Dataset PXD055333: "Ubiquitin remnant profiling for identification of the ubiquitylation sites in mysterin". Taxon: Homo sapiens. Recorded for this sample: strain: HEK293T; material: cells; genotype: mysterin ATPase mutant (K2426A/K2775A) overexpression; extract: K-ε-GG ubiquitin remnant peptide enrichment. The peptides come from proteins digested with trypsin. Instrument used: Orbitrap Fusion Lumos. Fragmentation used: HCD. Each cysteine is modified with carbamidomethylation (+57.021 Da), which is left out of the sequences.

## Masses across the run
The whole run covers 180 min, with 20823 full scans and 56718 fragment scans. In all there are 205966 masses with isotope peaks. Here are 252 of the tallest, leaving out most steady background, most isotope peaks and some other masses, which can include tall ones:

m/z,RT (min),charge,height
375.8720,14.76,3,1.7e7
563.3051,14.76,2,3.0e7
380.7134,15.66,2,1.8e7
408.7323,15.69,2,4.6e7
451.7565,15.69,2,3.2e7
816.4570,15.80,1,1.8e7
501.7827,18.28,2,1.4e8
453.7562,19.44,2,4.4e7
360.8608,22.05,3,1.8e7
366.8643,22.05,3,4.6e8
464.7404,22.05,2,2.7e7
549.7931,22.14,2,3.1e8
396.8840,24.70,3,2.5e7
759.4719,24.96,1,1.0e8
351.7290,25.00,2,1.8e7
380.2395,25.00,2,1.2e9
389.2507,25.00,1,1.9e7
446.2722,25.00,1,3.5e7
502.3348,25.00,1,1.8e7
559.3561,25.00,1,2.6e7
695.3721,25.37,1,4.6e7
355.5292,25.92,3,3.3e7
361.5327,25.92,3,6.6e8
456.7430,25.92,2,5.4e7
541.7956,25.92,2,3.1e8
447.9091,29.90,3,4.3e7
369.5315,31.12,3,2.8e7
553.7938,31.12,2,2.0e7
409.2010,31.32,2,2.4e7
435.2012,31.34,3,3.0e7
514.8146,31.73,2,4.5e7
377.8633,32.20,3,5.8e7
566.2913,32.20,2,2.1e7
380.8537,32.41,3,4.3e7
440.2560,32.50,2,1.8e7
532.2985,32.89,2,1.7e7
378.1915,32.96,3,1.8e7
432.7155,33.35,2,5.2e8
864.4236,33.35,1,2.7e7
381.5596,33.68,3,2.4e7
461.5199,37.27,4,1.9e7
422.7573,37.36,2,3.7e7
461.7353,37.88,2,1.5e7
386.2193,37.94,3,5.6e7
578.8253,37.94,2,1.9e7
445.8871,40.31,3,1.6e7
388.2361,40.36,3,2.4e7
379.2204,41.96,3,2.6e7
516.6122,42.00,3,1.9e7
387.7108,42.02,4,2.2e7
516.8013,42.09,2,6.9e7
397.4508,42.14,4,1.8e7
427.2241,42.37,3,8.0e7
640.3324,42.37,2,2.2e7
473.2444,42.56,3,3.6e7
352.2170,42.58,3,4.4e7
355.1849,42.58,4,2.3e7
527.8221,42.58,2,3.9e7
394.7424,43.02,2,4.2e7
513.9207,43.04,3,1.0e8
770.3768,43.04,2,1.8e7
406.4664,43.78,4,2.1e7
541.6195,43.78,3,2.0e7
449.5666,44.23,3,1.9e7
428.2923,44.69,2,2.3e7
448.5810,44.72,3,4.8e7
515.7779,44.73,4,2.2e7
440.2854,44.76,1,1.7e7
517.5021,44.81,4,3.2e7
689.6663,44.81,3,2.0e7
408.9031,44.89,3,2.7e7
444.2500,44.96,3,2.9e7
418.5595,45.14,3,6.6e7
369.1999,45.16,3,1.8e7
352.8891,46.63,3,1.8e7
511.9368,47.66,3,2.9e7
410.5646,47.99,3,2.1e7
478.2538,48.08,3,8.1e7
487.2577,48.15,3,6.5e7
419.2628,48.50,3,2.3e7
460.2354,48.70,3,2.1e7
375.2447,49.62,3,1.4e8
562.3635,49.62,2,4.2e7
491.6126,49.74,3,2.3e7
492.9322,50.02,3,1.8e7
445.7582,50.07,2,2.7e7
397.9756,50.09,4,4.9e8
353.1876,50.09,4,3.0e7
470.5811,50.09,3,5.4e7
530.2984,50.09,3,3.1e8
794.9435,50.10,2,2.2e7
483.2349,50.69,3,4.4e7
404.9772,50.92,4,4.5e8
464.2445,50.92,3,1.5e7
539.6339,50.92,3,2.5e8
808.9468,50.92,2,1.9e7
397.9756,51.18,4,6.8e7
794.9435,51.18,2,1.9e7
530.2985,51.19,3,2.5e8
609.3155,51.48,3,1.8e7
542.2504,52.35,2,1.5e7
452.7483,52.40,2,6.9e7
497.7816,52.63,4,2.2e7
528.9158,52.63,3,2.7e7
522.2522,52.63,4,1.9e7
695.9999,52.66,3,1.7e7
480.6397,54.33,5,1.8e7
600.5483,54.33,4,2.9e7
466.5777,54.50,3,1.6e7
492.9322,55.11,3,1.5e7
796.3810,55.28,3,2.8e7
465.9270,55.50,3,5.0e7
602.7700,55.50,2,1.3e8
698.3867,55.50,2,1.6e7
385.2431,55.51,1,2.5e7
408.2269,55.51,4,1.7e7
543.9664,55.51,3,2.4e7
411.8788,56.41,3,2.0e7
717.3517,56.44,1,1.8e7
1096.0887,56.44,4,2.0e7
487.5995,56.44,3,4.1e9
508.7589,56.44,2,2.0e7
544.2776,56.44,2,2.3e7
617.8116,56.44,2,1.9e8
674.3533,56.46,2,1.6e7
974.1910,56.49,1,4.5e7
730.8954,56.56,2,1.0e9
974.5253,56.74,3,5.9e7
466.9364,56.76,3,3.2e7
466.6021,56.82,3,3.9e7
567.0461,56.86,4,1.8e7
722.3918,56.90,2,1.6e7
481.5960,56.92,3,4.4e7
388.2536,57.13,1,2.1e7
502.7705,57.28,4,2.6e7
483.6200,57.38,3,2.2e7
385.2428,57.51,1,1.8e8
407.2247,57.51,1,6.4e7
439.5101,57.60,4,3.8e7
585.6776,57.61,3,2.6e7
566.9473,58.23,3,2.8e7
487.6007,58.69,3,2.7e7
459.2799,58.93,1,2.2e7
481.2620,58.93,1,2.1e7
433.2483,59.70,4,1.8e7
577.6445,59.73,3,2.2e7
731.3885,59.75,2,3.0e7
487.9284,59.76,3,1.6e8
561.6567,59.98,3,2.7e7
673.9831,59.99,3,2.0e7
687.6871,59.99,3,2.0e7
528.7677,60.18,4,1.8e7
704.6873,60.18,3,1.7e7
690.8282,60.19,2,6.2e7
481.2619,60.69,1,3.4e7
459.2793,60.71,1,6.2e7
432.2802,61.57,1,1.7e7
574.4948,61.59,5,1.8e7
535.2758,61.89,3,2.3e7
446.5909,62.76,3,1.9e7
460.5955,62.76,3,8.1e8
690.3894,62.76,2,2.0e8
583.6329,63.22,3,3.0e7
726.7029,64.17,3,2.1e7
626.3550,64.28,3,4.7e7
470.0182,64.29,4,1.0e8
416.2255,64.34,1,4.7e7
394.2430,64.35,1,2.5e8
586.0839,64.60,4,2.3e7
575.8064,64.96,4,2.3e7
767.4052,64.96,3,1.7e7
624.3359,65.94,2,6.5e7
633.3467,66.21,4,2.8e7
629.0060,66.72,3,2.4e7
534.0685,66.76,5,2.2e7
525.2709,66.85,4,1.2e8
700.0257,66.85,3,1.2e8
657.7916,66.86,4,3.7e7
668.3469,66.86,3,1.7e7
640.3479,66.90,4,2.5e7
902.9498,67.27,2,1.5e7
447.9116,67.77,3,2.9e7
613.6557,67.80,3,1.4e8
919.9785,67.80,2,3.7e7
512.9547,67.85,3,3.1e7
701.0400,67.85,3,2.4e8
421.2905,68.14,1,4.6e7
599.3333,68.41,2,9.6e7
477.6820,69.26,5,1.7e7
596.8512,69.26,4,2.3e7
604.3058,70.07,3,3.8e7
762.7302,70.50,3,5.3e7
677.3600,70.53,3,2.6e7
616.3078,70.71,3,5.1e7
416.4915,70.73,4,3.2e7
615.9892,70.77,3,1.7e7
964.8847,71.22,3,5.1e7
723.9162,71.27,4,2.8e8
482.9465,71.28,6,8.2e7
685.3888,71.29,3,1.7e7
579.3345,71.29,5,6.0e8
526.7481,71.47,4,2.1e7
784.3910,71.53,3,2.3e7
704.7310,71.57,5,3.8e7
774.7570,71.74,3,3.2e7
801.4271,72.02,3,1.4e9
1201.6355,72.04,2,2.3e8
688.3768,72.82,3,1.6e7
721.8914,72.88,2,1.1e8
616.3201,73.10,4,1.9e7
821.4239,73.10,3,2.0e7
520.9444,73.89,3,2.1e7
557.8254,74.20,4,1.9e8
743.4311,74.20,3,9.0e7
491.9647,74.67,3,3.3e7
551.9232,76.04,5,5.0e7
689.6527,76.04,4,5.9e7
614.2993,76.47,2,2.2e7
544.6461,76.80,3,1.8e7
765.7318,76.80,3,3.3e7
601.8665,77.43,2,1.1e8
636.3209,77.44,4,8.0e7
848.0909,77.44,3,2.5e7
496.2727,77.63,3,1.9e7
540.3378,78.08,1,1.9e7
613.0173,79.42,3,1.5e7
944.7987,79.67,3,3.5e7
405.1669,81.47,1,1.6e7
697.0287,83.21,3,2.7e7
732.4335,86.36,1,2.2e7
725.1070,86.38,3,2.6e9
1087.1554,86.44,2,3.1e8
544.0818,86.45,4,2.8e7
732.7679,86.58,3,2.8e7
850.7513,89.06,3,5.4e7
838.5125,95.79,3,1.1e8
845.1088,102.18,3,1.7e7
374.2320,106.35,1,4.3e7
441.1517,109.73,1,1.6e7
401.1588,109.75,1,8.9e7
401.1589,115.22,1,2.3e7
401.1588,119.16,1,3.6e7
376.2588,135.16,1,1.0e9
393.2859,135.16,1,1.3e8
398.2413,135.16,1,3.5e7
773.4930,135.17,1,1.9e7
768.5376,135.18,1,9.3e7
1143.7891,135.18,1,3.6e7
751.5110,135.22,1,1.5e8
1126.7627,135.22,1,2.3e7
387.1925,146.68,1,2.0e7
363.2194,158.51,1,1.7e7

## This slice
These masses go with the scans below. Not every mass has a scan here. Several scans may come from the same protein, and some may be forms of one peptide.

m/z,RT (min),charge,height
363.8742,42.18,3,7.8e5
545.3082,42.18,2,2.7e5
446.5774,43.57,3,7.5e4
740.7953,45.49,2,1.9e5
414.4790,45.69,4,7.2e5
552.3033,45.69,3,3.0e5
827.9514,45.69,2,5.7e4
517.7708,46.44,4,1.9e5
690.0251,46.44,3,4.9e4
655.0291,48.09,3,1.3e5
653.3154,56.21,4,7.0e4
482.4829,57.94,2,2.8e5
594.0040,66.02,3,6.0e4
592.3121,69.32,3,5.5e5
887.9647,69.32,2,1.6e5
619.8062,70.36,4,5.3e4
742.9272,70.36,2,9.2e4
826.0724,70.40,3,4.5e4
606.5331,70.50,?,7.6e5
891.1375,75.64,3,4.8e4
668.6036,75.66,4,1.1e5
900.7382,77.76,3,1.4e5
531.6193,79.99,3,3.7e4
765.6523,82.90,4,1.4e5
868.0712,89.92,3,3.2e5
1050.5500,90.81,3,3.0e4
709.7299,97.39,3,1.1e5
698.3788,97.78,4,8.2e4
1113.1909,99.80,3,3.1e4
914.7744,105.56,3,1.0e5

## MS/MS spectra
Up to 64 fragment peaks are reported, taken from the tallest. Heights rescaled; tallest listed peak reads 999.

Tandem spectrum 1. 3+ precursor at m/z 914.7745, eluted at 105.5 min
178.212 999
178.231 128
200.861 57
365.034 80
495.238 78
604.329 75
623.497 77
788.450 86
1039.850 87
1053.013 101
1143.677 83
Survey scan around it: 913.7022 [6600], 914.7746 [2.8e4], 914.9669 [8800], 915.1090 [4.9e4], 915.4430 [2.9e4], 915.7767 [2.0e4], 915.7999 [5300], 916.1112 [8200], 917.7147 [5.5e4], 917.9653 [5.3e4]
Top candidate: TGYAFVDCPDESWALK(gg)AIEALSGK
Estimated probability: 0.60
Alternatives: something unlisted (confidence 0.40)
Assigned peaks:
604.33	y(6)
788.45	y(8)
1143.68	y(10)

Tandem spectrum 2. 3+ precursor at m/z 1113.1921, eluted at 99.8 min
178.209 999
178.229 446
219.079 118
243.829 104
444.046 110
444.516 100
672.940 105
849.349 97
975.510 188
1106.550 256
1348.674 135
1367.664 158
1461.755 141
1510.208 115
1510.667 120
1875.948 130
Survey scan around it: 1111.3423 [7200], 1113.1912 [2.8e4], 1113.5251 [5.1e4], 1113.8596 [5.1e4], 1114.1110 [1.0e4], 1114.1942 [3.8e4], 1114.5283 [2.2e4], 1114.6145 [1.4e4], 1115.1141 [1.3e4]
Top candidate: M(ox)ATVWDEAEQDGIGEEVLK(gg)MSTEEIIQR
Estimated probability: 0.90
Alternatives: none
Assigned peaks:
219.08	b(2)
849.35	b(7)
975.51	y(8)
1106.55	y(9)
1348.67	y(10)
1461.76	y(11)
1875.95	y(15)

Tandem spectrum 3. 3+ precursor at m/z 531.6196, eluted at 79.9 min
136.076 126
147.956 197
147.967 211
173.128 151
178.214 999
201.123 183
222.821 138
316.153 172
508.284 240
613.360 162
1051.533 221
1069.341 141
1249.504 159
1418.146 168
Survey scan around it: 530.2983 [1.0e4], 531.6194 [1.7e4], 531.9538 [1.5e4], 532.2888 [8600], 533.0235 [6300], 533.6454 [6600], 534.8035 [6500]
Top candidate: LSDLLDWK(gg)YLGR
Estimated probability: 0.90
Alternatives: none
Assigned peaks:
136.08	immonium Y
173.13	a(2)
201.12	b(2)
316.15	b(3)
508.28	y(4)
1051.53	y(7)

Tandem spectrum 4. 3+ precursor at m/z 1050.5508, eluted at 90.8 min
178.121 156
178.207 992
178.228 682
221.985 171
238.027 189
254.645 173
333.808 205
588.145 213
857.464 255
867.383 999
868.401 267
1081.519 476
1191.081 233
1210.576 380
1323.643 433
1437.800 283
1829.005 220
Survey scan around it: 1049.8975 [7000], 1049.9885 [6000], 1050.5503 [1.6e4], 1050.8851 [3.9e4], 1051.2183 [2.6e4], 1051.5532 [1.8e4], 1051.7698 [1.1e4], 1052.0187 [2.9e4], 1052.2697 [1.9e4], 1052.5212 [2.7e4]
Top candidate: LKPGDLVGVNK(gg)DSYLILETLPTEYDSR
Estimated probability: 0.40
Alternatives: LK(gg)PGDLVGVNKDSYLILETLPTEYDSR (confidence 0.15); something unlisted (confidence 0.45)
Assigned peaks under the best match:
857.46	b(15)++
867.38	y(7)
1081.52	y(9)
1210.58	y(10)
1323.64	y(11)

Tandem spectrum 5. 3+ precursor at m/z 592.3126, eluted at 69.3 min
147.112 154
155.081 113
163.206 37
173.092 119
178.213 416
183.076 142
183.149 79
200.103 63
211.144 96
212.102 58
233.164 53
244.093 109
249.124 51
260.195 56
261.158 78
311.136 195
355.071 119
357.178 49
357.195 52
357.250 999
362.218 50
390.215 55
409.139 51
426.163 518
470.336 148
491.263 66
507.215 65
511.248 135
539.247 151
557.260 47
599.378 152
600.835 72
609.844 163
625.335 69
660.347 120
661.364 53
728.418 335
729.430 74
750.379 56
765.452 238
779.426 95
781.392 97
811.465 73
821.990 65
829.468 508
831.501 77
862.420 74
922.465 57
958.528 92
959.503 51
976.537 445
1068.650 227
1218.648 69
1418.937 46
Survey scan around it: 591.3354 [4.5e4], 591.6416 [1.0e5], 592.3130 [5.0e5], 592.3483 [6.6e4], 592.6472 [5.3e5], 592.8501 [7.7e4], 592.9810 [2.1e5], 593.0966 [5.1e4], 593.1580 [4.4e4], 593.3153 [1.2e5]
Top candidate: EAQDIK(gg)FTEEIPLK
Estimated probability: 0.99
Alternatives: none
Assigned peaks:
147.11	y(1)
173.09	a(2)
183.08	b(2)-H2O
183.15	int IP-CO
200.10	int AQ
211.14	int IP
244.09	int QD
249.12	int FT
260.20	y(2)
311.14	b(3)-H2O
357.18	int QDI
357.25	y(3)
362.22	int K(gg)F-CO
390.22	int K(gg)F
426.16	b(4)-H2O
470.34	y(4)
491.26	int K(gg)FT
539.25	b(5)-H2O
557.26	b(5)
599.38	y(5)
600.84	y(9)-H2O++
609.84	y(9)++
728.42	y(6)
779.43	y(12)-NH3++
781.39	b(6)-H2O
811.47	y(7)-H2O
829.47	y(7)
958.53	y(8)-H2O
959.50	y(8)-NH3
976.54	y(8)

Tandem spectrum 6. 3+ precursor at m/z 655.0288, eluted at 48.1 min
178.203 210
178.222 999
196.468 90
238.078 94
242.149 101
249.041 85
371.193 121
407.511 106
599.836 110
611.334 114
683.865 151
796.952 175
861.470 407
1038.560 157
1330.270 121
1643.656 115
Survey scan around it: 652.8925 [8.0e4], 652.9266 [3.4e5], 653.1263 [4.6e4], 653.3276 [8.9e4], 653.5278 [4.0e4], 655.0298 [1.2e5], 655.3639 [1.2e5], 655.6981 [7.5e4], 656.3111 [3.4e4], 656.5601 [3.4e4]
Top candidate: IQEILTQVK(gg)QHQQQK
Estimated probability: 0.85
Alternatives: IQEILTQVKQHQQQK(gg) (confidence 0.05)
Assigned peaks under the best match:
242.15	b(2)
371.19	b(3)
683.87	y(10)++
796.95	y(12)++
861.47	y(13)++
1038.56	y(7)

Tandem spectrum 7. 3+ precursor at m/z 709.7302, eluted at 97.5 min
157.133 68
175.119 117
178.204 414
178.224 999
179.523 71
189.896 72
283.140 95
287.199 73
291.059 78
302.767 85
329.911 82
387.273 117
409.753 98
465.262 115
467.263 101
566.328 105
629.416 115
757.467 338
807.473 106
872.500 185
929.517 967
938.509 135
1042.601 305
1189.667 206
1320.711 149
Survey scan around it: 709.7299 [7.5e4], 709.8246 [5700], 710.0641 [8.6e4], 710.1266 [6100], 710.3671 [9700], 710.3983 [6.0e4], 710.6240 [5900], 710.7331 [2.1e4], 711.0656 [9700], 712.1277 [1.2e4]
Top candidate: LAGPQLVQMFIGDGAK(gg)LVR
Estimated probability: 0.99
Alternatives: none
Assigned peaks:
157.13	a(2)
175.12	y(1)
283.14	int GPQ
387.27	y(3)
465.26	y(8)++
467.26	b(5)
566.33	int PQLVQ
629.42	y(4)
757.47	y(6)
807.47	b(8)
872.50	y(7)
929.52	y(8)
938.51	b(9)
1042.60	y(9)
1189.67	y(10)
1320.71	y(11)

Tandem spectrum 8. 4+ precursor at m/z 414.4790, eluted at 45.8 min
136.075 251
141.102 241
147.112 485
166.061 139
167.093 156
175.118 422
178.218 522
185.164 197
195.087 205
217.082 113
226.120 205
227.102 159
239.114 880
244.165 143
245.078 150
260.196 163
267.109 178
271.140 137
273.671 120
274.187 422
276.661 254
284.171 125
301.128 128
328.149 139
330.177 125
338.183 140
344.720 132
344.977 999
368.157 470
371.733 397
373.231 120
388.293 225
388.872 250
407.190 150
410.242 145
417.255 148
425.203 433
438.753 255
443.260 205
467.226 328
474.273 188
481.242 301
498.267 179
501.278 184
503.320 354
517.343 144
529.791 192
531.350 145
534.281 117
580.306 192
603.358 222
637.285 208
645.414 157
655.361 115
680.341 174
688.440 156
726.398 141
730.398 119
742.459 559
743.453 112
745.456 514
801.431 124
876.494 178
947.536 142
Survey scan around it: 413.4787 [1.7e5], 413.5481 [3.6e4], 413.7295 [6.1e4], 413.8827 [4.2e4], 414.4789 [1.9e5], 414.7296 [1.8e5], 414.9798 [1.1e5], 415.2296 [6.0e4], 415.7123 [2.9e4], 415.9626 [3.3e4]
Top candidate: VTHELQAMK(gg)DKIK
Estimated probability: 0.99
Alternatives: none
Assigned peaks:
147.11	y(1)
260.20	y(2)
338.18	b(3)
368.16	int THE
373.23	y(5)++
388.29	y(3)
438.75	y(6)++
467.23	b(4)
474.27	y(7)++
481.24	int THEL
503.32	y(4)
529.79	y(8)-NH3++
580.31	b(5)
745.46	y(5)
876.49	y(6)
947.54	y(7)

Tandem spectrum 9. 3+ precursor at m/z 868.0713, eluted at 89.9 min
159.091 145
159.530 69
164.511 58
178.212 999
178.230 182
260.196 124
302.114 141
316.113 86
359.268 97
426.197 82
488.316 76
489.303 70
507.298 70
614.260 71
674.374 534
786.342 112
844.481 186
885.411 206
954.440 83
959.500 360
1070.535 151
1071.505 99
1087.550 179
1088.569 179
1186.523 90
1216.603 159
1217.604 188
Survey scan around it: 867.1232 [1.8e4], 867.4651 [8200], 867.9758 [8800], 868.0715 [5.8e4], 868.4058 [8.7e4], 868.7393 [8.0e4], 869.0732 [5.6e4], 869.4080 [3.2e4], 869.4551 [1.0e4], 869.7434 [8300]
Top candidate: (pyro)-QEK(gg)MATVWDEAEQDGIGEEVLK
Estimated probability: 0.99
Alternatives: none
Assigned peaks:
159.09	immonium W
260.20	y(2)
302.11	int WD
316.11	int DEA
359.27	y(3)
488.32	y(4)
614.26	b(4)
674.37	y(6)
786.34	b(6)
844.48	y(8)
885.41	b(7)
959.50	y(9)
1070.54	y(10)-NH3
1071.51	b(8)
1087.55	y(10)
1186.52	b(9)
1216.60	y(11)
1217.60	y(11) isotope

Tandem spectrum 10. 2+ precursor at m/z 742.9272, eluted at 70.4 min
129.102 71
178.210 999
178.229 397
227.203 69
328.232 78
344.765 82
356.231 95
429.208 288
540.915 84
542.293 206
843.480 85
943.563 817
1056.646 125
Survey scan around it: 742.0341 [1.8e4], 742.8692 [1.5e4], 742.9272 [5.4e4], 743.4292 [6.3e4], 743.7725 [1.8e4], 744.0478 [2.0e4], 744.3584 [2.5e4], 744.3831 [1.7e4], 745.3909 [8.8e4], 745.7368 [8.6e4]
Top candidate: DAK(gg)IPVSGPFLVK
Estimated probability: 0.60
Alternatives: something unlisted (confidence 0.40)
Assigned peaks:
129.10	y(1)-H2O
328.23	int K(gg)I-CO
356.23	int K(gg)I
429.21	b(3)
542.29	b(4)
943.56	y(9)
1056.65	y(10)

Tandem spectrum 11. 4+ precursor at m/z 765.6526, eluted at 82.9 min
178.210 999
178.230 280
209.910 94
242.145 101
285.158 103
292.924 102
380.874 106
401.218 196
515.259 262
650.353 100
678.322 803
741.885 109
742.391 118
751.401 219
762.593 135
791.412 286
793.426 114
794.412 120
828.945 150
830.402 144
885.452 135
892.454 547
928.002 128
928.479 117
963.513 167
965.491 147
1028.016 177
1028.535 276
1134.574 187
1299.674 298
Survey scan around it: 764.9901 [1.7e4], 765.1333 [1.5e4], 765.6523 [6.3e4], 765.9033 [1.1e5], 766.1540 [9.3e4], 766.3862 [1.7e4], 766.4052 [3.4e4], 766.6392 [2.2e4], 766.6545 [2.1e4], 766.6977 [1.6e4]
Top candidate: KIEQDTDTK(gg)ITISPLQELTLYNPER
Estimated probability: 0.60
Alternatives: K(gg)IEQDTDTKITISPLQELTLYNPER (confidence 0.30)
Assigned peaks under the best match:
401.22	y(3)
515.26	y(4)
678.32	y(5)
741.89	b(12)-H2O++
742.39	b(12)-NH3++
791.41	y(6)
794.41	b(13)++
830.40	b(7)
892.45	y(7)
963.51	b(16)++
1028.02	b(17)++
1134.57	y(9)

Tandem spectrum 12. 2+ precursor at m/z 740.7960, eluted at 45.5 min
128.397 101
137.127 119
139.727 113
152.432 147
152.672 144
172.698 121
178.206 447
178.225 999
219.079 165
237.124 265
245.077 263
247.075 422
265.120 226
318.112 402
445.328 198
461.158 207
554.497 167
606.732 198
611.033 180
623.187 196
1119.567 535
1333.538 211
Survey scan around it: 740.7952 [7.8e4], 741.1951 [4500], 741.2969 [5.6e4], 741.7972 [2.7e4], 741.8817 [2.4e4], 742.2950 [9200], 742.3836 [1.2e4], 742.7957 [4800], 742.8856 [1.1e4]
Top candidate: MDAFMHEK(gg)NED
Estimated probability: 0.60
Alternatives: something unlisted (confidence 0.40)
Assigned peaks:
219.08	a(2)
245.08	y(2)-H2O
247.08	b(2)
318.11	b(3)

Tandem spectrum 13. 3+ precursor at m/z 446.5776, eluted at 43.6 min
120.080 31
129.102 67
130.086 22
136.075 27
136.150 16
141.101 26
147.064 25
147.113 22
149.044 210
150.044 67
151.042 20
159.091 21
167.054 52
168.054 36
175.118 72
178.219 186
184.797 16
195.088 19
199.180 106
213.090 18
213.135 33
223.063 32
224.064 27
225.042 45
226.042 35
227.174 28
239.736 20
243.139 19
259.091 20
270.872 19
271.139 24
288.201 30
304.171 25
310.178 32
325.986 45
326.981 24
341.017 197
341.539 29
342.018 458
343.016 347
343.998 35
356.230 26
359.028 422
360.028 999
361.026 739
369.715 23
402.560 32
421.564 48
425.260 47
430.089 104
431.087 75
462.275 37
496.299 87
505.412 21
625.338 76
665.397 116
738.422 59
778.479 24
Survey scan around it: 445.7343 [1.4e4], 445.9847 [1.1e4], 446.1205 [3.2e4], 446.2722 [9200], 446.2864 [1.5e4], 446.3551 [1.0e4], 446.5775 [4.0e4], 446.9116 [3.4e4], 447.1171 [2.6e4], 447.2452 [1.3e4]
Top candidate: EEVK(gg)LEAHIR
Estimated probability: 0.90
Alternatives: none
Assigned peaks:
175.12	y(1)
213.14	y(3)++
259.09	b(2)
288.20	y(2)
304.17	y(5)-H2O++
369.72	y(6)++
425.26	y(3)
496.30	y(4)
625.34	y(5)
738.42	y(6)

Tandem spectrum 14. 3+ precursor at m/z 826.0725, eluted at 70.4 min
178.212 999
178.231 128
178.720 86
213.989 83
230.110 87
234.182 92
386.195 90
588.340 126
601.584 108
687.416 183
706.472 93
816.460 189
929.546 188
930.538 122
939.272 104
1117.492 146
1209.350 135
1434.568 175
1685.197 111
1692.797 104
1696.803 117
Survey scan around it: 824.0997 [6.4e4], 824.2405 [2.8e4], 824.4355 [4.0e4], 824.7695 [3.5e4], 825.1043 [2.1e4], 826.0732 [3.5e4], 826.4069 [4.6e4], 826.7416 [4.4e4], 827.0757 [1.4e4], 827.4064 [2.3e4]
Top candidate: GATELTHEDYMEGILEVQAK(gg)K
Estimated probability: 0.85
Alternatives: something unlisted (confidence 0.15)
Assigned peaks:
230.11	b(3)
588.34	y(4)
687.42	y(5)
816.46	y(6)
929.55	y(7)
1117.49	b(10)
1434.57	b(13)

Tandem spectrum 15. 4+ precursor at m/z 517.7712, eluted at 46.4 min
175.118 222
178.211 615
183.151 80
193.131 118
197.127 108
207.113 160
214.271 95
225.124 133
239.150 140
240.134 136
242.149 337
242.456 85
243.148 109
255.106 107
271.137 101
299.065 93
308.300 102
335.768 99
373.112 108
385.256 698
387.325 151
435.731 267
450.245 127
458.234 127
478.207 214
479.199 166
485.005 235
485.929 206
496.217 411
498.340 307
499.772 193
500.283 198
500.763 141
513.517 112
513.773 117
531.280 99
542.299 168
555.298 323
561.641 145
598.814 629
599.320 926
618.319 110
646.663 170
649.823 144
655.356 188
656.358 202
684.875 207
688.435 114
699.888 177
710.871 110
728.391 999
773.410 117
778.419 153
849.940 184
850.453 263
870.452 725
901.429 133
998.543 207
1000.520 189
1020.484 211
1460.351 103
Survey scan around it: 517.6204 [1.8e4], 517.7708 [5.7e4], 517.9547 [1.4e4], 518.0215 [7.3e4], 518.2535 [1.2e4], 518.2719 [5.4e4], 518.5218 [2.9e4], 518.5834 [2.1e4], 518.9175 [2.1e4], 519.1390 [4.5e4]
Top candidate: QGSPGSVSK(gg)QKPCDLPLR
Estimated probability: 0.98
Alternatives: none
Assigned peaks:
175.12	y(1)
193.13	y(3)++
255.11	b(3)-H2O
385.26	y(3)
435.73	y(7)++
458.23	int SK(gg)Q
485.93	y(11)+++
496.22	b(6)-H2O
498.34	y(4)
499.77	y(8)++
513.52	precursor-NH3++++
555.30	y(9)-NH3++
599.32	y(15)+++
684.88	y(10)++
728.39	y(11)++
849.94	y(14)++
870.45	y(7)
998.54	y(8)

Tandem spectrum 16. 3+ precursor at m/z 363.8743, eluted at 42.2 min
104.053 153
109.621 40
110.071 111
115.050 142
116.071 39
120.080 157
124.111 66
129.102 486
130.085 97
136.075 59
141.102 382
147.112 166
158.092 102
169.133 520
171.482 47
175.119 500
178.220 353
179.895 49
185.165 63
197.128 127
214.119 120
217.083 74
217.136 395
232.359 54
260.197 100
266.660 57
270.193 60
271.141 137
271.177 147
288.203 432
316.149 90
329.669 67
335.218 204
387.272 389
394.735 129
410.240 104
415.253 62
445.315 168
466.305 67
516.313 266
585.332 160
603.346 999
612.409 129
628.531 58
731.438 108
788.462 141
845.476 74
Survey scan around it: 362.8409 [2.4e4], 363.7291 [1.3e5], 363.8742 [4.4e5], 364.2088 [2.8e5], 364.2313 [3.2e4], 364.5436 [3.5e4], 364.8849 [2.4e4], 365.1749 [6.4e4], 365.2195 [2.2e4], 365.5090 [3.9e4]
Top candidate: IMK(gg)SEVLR
Estimated probability: 0.99
Alternatives: none
Assigned peaks:
104.05	immonium M
158.09	y(1)-NH3
175.12	y(1)
217.08	int SE
217.14	a(2)
270.19	y(2)-H2O
271.18	y(2)-NH3
288.20	y(2)
316.15	int SEV
387.27	y(3)
516.31	y(4)
585.33	y(5)-H2O
603.35	y(5)
845.48	y(6)

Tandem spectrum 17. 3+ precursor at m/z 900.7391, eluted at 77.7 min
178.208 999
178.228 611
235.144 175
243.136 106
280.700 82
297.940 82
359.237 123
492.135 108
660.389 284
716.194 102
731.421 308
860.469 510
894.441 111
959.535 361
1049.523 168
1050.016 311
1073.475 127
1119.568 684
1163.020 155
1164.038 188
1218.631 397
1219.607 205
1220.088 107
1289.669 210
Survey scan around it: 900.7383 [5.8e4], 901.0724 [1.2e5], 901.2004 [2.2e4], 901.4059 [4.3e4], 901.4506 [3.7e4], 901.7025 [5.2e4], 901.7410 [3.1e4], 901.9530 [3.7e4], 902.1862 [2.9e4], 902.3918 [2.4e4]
Top candidate: CTDDFNGAQCK(gg)AVCVEAGMIALR
Estimated probability: 0.90
Alternatives: none
Assigned peaks:
359.24	y(3)
492.14	b(4)
660.39	y(6)
731.42	y(7)
860.47	y(8)
959.54	y(9)
1119.57	y(10)
1218.63	y(11)
1220.09	y(21)++
1289.67	y(12)

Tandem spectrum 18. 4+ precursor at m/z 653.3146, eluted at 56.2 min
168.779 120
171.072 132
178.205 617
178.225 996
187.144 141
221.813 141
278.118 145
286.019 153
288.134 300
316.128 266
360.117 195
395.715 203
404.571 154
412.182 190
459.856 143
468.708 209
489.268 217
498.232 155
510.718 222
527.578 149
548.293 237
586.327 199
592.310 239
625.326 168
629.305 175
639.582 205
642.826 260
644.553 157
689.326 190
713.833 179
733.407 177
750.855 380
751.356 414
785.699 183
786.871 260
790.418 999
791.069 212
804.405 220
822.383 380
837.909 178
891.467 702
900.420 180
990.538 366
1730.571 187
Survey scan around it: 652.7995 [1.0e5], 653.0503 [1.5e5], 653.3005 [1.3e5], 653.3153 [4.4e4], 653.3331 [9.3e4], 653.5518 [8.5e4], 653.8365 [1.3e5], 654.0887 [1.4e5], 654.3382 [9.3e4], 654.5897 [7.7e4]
Top candidate: VK(gg)AM(ox)EVDERPTEQYSDIGGLDK
Estimated probability: 0.60
Alternatives: something unlisted (confidence 0.40)
Assigned peaks:
489.27	y(5)
625.33	b(5)-CH4SO
689.33	b(5)
804.41	y(8)
822.38	b(13)++

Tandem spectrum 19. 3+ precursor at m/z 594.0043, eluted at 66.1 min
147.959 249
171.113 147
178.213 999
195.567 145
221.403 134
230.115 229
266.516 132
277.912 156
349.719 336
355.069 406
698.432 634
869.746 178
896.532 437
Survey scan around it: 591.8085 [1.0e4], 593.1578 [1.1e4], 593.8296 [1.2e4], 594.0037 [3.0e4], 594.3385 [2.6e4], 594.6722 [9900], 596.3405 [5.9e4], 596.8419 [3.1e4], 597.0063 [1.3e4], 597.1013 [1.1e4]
Top candidate: TQVELLEAPTPALK(gg)R
Estimated probability: 0.60
Alternatives: something unlisted (confidence 0.40)
Assigned peaks:
230.12	b(2)
349.72	y(5)++
698.43	y(5)
896.53	y(7)

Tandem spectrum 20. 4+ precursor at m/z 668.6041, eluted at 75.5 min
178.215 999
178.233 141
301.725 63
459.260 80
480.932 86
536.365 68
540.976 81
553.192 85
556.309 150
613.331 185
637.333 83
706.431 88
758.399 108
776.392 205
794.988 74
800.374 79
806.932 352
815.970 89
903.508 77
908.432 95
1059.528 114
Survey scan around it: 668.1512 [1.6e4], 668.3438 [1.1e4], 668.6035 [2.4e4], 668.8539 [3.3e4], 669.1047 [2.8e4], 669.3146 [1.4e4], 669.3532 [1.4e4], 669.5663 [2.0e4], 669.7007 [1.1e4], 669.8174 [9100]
Top candidate: EKFENLGIQPPK(gg)GVLMYGPPGTGK
Estimated probability: 0.90
Alternatives: none
Assigned peaks:
459.26	y(5)
556.31	y(6)
613.33	y(7)
758.40	y(14)++
776.39	y(8)
806.93	y(15)++
1059.53	b(9)

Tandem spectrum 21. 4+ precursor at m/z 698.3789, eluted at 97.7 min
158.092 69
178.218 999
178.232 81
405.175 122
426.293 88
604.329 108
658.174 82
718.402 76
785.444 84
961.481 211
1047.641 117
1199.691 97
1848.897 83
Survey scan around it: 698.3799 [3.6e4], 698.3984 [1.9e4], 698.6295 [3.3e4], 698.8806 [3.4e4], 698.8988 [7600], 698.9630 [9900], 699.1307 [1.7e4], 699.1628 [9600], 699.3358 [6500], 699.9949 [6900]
Top candidate: DAFALAK(gg)EKAPSIIFIDELDAIGTK
Estimated probability: 0.30
Alternatives: DAFALAKEK(gg)APSIIFIDELDAIGTK (confidence 0.30); something unlisted (confidence 0.40)
Assigned peaks under the best match:
405.18	b(4)
604.33	y(6)
785.44	b(14)++
961.48	y(9)

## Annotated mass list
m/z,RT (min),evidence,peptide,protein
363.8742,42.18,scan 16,IMK(gg)SEVLR,PSMC3
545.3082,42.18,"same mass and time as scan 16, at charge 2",IMK(gg)SEVLR,PSMC3
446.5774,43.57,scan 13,EEVK(gg)LEAHIR,IGF2BP3 (or a close relative)
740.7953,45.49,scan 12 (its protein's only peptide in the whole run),MDAFMHEK(gg)NED (uncertain),"DHPS, if the peptide is right (rests on one peptide)"
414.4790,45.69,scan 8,VTHELQAMK(gg)DKIK,PSMC3
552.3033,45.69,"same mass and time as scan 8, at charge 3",VTHELQAMK(gg)DKIK,PSMC3
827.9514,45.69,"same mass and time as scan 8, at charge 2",VTHELQAMK(gg)DKIK,PSMC3
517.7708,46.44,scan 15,QGSPGSVSK(gg)QKPCDLPLR,IGF2BP3
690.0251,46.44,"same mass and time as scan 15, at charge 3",QGSPGSVSK(gg)QKPCDLPLR,IGF2BP3
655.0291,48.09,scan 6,IQEILTQVK(gg)QHQQQK (site uncertain),IGF2BP3
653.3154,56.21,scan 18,VK(gg)AM(ox)EVDERPTEQYSDIGGLDK (uncertain),"PSMC3, if the peptide is right"
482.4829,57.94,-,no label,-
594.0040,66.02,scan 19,TQVELLEAPTPALK(gg)R (uncertain),"GYS1, if the peptide is right"
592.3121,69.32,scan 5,EAQDIK(gg)FTEEIPLK,IGF2BP3
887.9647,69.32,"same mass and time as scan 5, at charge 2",EAQDIK(gg)FTEEIPLK,IGF2BP3
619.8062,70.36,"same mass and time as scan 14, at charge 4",GATELTHEDYMEGILEVQAK(gg)K,PSMC3
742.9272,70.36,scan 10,DAK(gg)IPVSGPFLVK (uncertain),"IGF2BP3, if the peptide is right"
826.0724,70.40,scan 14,GATELTHEDYMEGILEVQAK(gg)K,PSMC3
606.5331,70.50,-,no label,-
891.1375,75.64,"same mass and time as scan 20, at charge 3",EKFENLGIQPPK(gg)GVLMYGPPGTGK,PSMC3
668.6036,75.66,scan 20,EKFENLGIQPPK(gg)GVLMYGPPGTGK,PSMC3
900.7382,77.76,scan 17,CTDDFNGAQCK(gg)AVCVEAGMIALR,PSMC3
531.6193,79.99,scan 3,LSDLLDWK(gg)YLGR,GYS1
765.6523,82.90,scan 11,KIEQDTDTK(gg)ITISPLQELTLYNPER (site uncertain),IGF2BP3
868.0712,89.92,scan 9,(pyro)-QEK(gg)MATVWDEAEQDGIGEEVLK,PSMC3
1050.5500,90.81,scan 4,LKPGDLVGVNK(gg)DSYLILETLPTEYDSR (only a guess),"PSMC3, if the peptide is right"
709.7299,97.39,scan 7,LAGPQLVQMFIGDGAK(gg)LVR,PSMC3
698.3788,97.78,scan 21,DAFALAK(gg)EKAPSIIFIDELDAIGTK (only a guess),"PSMC3, if the peptide is right"
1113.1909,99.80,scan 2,M(ox)ATVWDEAEQDGIGEEVLK(gg)MSTEEIIQR,PSMC3
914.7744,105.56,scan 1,TGYAFVDCPDESWALK(gg)AIEALSGK (uncertain),"IGF2BP3, if the peptide is right"

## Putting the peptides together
- Scans 2, 7, 8, 9, 14, 16, 17 and 20: 8 peptides of 26S proteasome regulatory subunit 6A (PSMC3, P17980). These scans cover residues 14-44, 54-74, 210-233, 251-269, 387-409 and 411-431 of its 439 residues. Scans 4, 18 and 21 may belong here too.
- Scans 5, 6, 11, 13 and 15: 5 peptides of Insulin-like growth factor 2 mRNA-binding protein 3 (IGF2BP3, O00425). These scans cover residues 182-199, 267-280, 301-325, 484-493 and 553-567 of its 579 residues. 1 of the peptides could also come from a close relative. Scans 1 and 10 may belong here too.